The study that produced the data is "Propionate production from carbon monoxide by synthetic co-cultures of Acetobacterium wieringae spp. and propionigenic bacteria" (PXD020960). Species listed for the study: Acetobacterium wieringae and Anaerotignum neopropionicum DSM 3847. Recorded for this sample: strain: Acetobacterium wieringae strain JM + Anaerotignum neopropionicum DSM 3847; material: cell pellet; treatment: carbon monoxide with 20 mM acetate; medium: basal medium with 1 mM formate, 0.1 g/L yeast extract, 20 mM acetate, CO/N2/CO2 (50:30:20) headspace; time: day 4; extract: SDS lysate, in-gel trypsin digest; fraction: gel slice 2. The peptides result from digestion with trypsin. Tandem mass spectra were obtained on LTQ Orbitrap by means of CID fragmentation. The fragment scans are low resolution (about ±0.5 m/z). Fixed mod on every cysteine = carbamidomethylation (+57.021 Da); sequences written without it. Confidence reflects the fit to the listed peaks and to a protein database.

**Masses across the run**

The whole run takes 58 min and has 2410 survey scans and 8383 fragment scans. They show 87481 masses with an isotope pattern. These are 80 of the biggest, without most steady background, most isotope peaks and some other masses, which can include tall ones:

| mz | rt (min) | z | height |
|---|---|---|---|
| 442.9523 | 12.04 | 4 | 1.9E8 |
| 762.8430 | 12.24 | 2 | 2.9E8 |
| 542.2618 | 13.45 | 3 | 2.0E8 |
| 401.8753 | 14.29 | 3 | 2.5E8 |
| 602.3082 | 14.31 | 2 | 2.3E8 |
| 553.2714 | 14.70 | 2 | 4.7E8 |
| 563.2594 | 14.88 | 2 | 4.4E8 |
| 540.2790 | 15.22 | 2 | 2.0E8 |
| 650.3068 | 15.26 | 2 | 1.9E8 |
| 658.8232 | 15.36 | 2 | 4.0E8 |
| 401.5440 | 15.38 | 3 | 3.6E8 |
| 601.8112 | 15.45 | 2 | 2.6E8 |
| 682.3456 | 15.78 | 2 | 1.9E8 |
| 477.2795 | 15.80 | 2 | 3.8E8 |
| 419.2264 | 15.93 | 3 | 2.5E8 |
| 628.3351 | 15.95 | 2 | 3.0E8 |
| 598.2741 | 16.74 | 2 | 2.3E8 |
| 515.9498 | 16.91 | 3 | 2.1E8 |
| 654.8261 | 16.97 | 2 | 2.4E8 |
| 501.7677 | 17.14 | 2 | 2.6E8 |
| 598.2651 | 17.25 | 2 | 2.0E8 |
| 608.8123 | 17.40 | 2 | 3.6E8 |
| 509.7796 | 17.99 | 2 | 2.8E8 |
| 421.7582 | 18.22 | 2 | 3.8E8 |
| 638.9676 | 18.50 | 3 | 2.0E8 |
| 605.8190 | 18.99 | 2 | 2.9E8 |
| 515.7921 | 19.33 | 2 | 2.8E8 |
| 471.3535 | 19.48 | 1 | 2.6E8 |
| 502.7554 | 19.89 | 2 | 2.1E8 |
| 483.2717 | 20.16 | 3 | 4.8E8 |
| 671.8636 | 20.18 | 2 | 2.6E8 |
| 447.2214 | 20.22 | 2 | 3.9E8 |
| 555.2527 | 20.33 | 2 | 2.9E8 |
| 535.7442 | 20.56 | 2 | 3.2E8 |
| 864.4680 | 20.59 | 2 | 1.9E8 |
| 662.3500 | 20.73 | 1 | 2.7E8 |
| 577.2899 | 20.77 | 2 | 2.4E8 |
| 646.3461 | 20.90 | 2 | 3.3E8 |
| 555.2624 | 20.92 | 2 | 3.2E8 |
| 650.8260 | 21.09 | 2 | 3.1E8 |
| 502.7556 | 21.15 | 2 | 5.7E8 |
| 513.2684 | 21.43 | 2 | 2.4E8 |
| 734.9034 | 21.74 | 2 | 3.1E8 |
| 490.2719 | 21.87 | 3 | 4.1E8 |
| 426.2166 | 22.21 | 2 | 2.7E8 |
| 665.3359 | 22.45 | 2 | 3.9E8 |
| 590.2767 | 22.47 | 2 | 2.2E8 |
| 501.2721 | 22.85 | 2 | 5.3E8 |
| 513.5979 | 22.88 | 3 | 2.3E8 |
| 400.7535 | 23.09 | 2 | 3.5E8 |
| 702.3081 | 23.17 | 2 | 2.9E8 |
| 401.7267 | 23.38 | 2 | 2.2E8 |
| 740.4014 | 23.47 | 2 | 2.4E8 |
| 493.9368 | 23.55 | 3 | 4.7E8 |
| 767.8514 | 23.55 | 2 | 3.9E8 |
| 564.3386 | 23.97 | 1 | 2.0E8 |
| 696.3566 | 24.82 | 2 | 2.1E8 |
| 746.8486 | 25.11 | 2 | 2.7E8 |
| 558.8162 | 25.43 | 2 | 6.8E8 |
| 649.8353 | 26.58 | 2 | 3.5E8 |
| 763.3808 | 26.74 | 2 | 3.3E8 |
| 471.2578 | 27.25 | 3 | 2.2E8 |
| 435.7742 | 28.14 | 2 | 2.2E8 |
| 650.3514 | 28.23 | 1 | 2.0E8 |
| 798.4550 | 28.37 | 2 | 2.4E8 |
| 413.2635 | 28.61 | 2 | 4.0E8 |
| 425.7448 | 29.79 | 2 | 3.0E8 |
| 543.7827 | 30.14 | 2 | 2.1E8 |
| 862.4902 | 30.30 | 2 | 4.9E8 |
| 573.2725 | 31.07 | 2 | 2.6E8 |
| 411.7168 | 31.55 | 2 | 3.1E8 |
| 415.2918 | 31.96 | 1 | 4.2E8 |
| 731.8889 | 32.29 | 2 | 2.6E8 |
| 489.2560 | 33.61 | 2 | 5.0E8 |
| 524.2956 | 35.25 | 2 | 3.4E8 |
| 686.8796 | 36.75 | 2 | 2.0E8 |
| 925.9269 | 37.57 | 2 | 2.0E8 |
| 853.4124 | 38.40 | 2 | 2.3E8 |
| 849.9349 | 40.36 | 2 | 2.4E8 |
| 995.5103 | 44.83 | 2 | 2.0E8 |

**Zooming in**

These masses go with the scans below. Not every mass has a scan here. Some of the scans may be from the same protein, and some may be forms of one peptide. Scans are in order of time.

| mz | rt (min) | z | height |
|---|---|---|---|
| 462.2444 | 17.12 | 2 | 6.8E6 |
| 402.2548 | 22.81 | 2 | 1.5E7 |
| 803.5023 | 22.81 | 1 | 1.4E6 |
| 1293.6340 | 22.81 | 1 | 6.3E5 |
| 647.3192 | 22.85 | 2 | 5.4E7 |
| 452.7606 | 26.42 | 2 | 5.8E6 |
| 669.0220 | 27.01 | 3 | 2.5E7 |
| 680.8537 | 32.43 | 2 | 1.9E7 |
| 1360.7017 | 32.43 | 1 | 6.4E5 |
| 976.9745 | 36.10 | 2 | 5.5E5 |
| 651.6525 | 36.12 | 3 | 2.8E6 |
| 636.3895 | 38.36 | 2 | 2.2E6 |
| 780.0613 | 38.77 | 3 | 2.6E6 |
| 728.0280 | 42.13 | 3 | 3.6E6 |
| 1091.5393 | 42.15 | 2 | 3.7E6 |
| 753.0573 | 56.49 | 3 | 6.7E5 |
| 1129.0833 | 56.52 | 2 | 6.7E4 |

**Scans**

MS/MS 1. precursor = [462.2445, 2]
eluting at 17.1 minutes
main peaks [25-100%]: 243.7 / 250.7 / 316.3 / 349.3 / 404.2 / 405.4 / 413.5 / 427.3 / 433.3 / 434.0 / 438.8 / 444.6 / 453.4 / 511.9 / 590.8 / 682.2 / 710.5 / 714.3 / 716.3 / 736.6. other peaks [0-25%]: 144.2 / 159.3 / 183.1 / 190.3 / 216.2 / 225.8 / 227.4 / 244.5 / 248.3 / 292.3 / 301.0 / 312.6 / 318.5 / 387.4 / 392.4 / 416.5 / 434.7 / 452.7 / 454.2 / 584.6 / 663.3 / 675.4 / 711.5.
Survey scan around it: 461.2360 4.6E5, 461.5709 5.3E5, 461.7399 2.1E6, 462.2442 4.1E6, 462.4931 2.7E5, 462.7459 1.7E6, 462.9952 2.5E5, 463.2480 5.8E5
Labelled peaks: no assignments
Candidate: unknown

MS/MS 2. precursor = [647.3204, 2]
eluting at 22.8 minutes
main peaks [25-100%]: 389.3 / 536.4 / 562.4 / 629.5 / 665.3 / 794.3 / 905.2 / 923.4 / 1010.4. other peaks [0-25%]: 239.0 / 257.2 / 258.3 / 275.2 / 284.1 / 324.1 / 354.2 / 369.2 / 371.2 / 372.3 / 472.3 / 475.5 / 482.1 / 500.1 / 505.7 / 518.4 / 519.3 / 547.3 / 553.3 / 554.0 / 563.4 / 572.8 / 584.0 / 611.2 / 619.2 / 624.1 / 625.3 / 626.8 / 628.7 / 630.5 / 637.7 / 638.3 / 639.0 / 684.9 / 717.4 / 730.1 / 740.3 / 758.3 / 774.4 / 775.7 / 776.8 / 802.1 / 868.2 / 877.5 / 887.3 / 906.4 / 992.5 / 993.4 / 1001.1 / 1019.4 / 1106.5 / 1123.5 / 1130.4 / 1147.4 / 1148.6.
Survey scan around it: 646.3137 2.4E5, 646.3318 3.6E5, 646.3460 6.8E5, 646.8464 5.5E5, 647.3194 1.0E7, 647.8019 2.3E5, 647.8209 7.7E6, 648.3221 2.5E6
Labelled peaks:
1010.4 → y(8)+
905.2 → b(8)+
562.4 → y(9)++
794.3 → y(6)+
389.3 → y(3)+
629.5 → b(6)+
536.4 → y(4)+
665.3 → y(5)+
923.4 → y(7)+
758.3 → b(7)+
638.3 → p-H2O++
1147.4 → b(10)+
482.1 → b(5)-H2O+
1019.4 → b(9)+
887.3 → b(8)-H2O+
1123.5 → y(9)+
500.1 → b(5)+
372.3 → y(3)-NH3+
611.2 → b(6)-H2O+
992.5 → y(8)-H2O+
284.1 → b(3)+
740.3 → b(7)-H2O+
275.2 → y(2)+
630.5 → b(6)+ iso1
1130.4 → b(10)-NH3+
505.7 → y(8)++
472.3 → a(5)+
1106.5 → y(9)-NH3+
Candidate: GIISEEEFNQK
ID confidence: almost certain, 99%
Other contenders: none found

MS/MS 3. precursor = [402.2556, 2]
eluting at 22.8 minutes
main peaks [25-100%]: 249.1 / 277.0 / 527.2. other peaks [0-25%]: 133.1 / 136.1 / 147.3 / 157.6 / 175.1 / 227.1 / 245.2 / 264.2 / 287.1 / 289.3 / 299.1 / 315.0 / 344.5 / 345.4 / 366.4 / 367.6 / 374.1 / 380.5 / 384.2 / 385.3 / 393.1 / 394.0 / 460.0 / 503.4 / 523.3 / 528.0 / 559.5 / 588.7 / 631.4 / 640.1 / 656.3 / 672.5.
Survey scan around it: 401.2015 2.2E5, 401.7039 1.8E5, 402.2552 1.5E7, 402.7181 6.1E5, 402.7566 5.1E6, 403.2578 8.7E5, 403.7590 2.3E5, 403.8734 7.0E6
Labelled peaks:
527.2 → y(5)+
277.0 → b(2)+
249.1 → a(2)+
393.1 → p-H2O++
264.2 → y(5)++
Candidate: YLPIAVK
ID confidence: highly likely, 85%
Other contenders: none found

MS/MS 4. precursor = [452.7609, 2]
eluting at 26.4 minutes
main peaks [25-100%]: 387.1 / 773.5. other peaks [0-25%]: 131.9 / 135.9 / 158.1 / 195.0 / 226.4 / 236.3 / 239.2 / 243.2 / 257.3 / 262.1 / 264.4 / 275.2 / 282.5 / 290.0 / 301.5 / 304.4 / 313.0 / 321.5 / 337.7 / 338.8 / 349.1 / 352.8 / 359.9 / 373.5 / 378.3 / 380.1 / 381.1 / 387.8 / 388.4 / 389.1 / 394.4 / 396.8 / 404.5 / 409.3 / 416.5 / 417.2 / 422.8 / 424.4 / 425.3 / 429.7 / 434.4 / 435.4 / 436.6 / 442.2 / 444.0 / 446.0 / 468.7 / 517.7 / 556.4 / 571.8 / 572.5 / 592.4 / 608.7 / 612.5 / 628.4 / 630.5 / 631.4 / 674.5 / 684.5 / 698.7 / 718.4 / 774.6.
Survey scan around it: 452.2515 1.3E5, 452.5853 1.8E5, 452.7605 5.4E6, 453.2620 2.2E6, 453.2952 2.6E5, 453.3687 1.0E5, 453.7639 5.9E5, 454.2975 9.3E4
Labelled peaks: no assignments
Candidate: unknown

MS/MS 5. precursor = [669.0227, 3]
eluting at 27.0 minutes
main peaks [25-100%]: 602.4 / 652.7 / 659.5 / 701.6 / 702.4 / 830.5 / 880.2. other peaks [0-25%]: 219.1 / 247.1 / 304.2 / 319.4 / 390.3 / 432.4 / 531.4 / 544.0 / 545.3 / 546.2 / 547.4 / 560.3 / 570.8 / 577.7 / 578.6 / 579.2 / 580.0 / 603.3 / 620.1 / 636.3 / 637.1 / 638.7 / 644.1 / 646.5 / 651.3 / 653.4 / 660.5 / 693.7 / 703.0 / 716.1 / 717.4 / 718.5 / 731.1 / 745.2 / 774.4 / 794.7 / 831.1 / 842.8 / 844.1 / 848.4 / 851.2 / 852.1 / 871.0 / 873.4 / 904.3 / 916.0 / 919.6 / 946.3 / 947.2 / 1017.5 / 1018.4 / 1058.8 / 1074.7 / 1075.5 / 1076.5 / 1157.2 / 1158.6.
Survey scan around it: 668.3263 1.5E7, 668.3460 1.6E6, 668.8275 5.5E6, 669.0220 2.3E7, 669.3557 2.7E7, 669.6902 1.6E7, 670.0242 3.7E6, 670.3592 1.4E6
Labelled peaks:
602.4 → b(7)+
659.5 → b(12)++
830.5 → y(15)++
916.0 → b(17)++
603.3 → b(7)+ iso1
851.2 → b(16)++
545.3 → b(6)+
531.4 → y(9)++
304.2 → y(2)+
731.1 → y(12)++
Candidate: TPFAAGGRWLM[+15.9949]IPVTSER
ID confidence: less likely, 35%
Other contenders: none found

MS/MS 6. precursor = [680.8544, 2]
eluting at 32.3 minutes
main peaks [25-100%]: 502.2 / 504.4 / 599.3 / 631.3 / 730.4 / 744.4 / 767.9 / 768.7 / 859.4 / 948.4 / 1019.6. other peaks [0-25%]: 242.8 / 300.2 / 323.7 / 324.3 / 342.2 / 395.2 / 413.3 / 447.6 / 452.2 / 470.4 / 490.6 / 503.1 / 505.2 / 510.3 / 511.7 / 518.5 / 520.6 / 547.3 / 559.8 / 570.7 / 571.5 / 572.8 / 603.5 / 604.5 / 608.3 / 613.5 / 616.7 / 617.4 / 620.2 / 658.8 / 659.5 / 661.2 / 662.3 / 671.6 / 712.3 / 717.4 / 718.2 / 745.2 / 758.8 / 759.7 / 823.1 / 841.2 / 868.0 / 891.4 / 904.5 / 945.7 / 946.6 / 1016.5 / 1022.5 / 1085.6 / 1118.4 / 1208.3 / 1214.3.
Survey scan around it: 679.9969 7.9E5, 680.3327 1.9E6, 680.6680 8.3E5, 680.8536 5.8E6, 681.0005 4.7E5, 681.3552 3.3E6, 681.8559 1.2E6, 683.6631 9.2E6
Labelled peaks:
502.2 → y(4)+
859.4 → b(8)+
948.4 → y(8)+
631.3 → y(5)+
744.4 → y(6)+
1019.6 → y(9)+
599.3 → b(6)-H2O+
730.4 → b(7)+
1118.4 → y(10)+
452.2 → b(5)-H2O+
891.4 → y(7)+
712.3 → b(7)-H2O+
671.6 → p-H2O++
617.4 → b(6)+
559.8 → y(10)++
395.2 → b(4)-H2O+
510.3 → y(9)++
1085.6 → b(10)+
470.4 → b(5)+
413.3 → b(4)+
324.3 → b(3)-H2O+
503.1 → y(4)+ iso1
342.2 → b(3)+
Candidate: EIVAGFLEPEEK
ID confidence: almost certain, 99%
Other contenders: none found

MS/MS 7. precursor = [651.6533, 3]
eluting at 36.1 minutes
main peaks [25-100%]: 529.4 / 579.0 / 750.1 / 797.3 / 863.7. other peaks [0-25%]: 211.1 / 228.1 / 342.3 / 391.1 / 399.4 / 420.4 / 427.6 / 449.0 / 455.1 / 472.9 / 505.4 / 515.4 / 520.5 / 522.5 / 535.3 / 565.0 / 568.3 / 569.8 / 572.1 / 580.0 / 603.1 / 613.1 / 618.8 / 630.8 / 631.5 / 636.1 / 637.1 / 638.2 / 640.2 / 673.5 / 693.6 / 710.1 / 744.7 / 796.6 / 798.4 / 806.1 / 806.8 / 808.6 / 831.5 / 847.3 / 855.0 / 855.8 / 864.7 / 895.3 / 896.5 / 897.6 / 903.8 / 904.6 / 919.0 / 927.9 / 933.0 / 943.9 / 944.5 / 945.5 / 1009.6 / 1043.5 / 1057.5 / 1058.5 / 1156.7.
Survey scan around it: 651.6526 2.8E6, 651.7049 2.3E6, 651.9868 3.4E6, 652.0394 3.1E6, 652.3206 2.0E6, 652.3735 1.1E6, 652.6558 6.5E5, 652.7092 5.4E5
Labelled peaks:
797.3 → y(6)+
579.0 → b(10)++
529.4 → b(9)++
896.5 → y(7)+
798.4 → y(6)+ iso1
1057.5 → b(9)+
903.8 → b(15)++
472.9 → b(8)++
944.5 → b(8)+
535.3 → y(4)+
505.4 → y(8)++
710.1 → b(12)++
1058.5 → b(9)+ iso1
897.6 → y(7)+ iso1
1156.7 → b(10)+
945.5 → b(8)+ iso1
Candidate: LFERDPGELVFDDCLK
ID confidence: almost certain, 99%
Other contenders: none found

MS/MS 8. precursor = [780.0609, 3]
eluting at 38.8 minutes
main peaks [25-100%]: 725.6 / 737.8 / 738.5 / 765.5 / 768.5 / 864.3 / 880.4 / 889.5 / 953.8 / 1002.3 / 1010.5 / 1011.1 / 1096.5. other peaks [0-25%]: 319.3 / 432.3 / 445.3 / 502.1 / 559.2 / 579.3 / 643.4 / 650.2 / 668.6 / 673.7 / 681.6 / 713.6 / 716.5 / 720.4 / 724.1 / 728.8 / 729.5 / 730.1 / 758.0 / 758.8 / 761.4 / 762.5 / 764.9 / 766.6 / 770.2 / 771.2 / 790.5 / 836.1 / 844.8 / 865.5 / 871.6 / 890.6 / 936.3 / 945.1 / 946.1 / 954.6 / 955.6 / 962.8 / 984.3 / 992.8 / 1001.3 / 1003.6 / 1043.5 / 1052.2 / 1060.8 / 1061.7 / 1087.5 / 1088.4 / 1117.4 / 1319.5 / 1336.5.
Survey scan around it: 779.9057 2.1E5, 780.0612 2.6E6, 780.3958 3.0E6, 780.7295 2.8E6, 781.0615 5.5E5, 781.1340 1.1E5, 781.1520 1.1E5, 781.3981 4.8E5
Labelled peaks:
1010.5 → b(18)++
765.5 → y(7)+
737.8 → b(13)++
864.3 → y(8)+
889.5 → b(8)+
953.8 → b(17)++
725.6 → y(13)++
1096.5 → b(20)++
880.4 → b(16)++
1052.2 → b(19)-H2O++
319.3 → y(3)+
579.3 → y(5)+
432.3 → y(4)+
1336.5 → y(12)+
945.1 → b(17)-H2O++
865.5 → y(8)+ iso1
844.8 → b(15)++
673.7 → b(12)++
766.6 → y(7)+ iso1
890.6 → b(8)+ iso1
790.5 → b(7)+
643.4 → b(6)+
502.1 → b(9)++
871.6 → b(8)-H2O+ or b(16)-H2O++
1117.4 → b(10)+
836.1 → b(15)-H2O++
650.2 → y(6)+
559.2 → b(10)++
445.3 → b(8)++
Candidate: RLGSNDFVIDDNQVDAFITAK
ID confidence: almost certain, 99%
Other contenders: none found

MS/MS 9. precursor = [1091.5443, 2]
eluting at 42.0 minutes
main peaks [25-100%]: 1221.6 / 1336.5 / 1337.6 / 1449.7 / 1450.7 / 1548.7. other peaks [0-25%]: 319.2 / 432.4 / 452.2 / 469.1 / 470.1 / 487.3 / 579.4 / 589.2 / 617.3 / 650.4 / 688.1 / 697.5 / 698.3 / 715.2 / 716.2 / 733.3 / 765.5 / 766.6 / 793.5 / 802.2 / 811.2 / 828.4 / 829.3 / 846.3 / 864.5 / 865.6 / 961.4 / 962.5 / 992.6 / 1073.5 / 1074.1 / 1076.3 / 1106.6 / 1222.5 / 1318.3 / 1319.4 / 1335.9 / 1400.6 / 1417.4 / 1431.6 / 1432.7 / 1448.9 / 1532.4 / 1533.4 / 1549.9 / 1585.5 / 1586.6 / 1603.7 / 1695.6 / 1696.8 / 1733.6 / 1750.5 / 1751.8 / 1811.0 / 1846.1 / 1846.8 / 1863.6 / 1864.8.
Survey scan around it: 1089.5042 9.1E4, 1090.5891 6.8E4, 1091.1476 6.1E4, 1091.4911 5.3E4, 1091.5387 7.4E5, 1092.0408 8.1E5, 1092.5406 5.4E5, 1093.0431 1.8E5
Relative to scan 8, the neutral mass is about 156.09 Da lighter. The peaks in common include scan 8's y(3)+, y(4)+, y(5)+, y(6)+, y(7)+, y(8)+ and y(12)+. Shifted by that mass: that scan's b(6)+ to 487.3 (b(5)+ here), b(8)+ to 733.3 (b(7)+ here), b(10)+ to 961.4 (b(9)+ here).
Labelled peaks:
1449.7 → y(13)+
1336.5 → y(12)+
1450.7 → y(13)+ iso1
1548.7 → y(14)+
1337.6 → y(12)+ iso1
1221.6 → y(11)+
765.5 → y(7)+
1695.6 → y(15)+
1532.4 → b(14)+
716.2 → b(7)-NH3+
1549.9 → y(14)+ iso1
715.2 → b(7)-H2O+
733.3 → b(7)+
579.4 → y(5)+
1863.6 → b(17)+
961.4 → b(9)+
1076.3 → b(10)+
1750.5 → b(16)+
828.4 → b(8)-H2O+
650.4 → y(6)+
864.5 → y(8)+
846.3 → b(8)+
1696.8 → y(15)+ iso1
432.4 → y(4)+
1603.7 → b(15)+
992.6 → y(9)+
617.3 → b(6)-NH3+
1586.6 → b(15)-NH3+
1864.8 → b(17)+ iso1
1222.5 → y(11)+ iso1
1533.4 → b(14)+ iso1
1846.8 → b(17)-NH3+
1319.4 → y(12)-NH3+
487.3 → b(5)+
1733.6 → b(16)-NH3+
1431.6 → y(13)-H2O+
469.1 → b(5)-H2O+
1106.6 → y(10)+
1585.5 → b(15)-H2O+
1417.4 → b(13)+
1400.6 → b(13)-NH3+
1811.0 → y(16)+
962.5 → b(9)+ iso1
766.6 → y(7)+ iso1
865.6 → y(8)+ iso1
319.2 → y(3)+
Candidate: LGSNDFVIDDNQVDAFITAK
ID confidence: almost certain, 99%
Other contenders: none found

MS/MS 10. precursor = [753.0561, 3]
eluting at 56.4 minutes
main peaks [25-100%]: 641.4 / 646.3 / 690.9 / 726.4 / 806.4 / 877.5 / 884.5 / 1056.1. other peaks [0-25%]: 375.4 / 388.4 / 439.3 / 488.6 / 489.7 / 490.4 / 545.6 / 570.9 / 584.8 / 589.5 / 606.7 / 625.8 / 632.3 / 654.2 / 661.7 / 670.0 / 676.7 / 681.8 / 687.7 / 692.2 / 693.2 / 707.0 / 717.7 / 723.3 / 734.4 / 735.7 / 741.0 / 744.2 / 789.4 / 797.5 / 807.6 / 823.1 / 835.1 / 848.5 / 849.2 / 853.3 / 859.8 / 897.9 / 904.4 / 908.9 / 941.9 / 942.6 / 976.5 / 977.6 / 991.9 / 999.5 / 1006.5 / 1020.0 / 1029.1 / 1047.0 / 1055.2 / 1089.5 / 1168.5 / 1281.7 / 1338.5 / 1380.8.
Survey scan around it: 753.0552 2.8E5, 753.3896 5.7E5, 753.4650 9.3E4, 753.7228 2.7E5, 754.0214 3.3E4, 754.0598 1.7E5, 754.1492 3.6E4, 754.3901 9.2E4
Labelled peaks:
1056.1 → b(20)++
806.4 → y(7)+
726.4 → b(14)++
884.5 → b(17)++
690.9 → b(13)++
877.5 → y(8)+
641.4 → b(12)++
646.3 → y(6)+
976.5 → y(9)+
999.5 → b(19)++
584.8 → b(11)++
1168.5 → b(11)+
835.1 → b(16)++
490.4 → y(4)+
1089.5 → y(10)+
1281.7 → b(12)+
941.9 → b(18)++
1380.8 → b(13)+
488.6 → y(9)++
1047.0 → b(20)-H2O++
734.4 → b(7)+
977.6 → y(9)+ iso1
848.5 → y(16)++
375.4 → y(3)+
439.3 → y(8)++
1029.1 → y(19)++
Candidate: AEDFVTALHALIVACGVDDLK
ID confidence: almost certain, 99%
Other contenders: none found

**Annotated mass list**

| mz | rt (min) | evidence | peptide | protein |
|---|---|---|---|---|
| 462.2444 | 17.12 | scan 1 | unknown | - |
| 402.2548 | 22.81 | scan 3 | YLPIAVK | adhB |
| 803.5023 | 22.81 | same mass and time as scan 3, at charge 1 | YLPIAVK | adhB |
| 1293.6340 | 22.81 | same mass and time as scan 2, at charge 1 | GIISEEEFNQK | SHOCT domain-containing protein (A0A5D0WHZ1) |
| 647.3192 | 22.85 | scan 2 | GIISEEEFNQK | SHOCT domain-containing protein (A0A5D0WHZ1) |
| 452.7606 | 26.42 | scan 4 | unknown | - |
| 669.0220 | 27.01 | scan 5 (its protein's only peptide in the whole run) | TPFAAGGRWLM[+15.9949]IPVTSER (only a guess) | DUF3788 domain-containing protein (A0A5D0WV19), if the peptide is right (rests on one peptide) |
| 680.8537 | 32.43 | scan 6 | EIVAGFLEPEEK | SHOCT domain-containing protein (A0A5D0WHZ1) |
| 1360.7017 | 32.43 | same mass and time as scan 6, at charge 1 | EIVAGFLEPEEK | SHOCT domain-containing protein (A0A5D0WHZ1) |
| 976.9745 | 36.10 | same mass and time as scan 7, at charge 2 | LFERDPGELVFDDCLK | adhB |
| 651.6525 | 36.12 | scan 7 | LFERDPGELVFDDCLK | adhB |
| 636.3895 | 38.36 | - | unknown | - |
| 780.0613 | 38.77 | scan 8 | RLGSNDFVIDDNQVDAFITAK | SHOCT domain-containing protein (A0A5D0WHZ1) |
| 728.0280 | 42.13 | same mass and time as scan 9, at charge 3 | LGSNDFVIDDNQVDAFITAK | SHOCT domain-containing protein (A0A5D0WHZ1) |
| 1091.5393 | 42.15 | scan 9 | LGSNDFVIDDNQVDAFITAK | SHOCT domain-containing protein (A0A5D0WHZ1) |
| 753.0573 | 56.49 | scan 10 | AEDFVTALHALIVACGVDDLK | adhB |
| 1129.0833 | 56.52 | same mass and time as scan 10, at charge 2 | AEDFVTALHALIVACGVDDLK | adhB |

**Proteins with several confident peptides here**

- Scans 2, 6, 8 and 9: 4 peptides of SHOCT domain-containing protein (FXB42_14355, A0A5D0WHZ1). These scans cover residues 207-227, 234-245 and 386-396 of its 404 residues.
- Scans 3, 7 and 10: 3 peptides of Alcohol dehydrogenase 2 (adhB, A0A136WHM9, Anaerotignum neopropionicum). These scans cover residues 230-236, 322-342 and 367-382 of its 389 residues.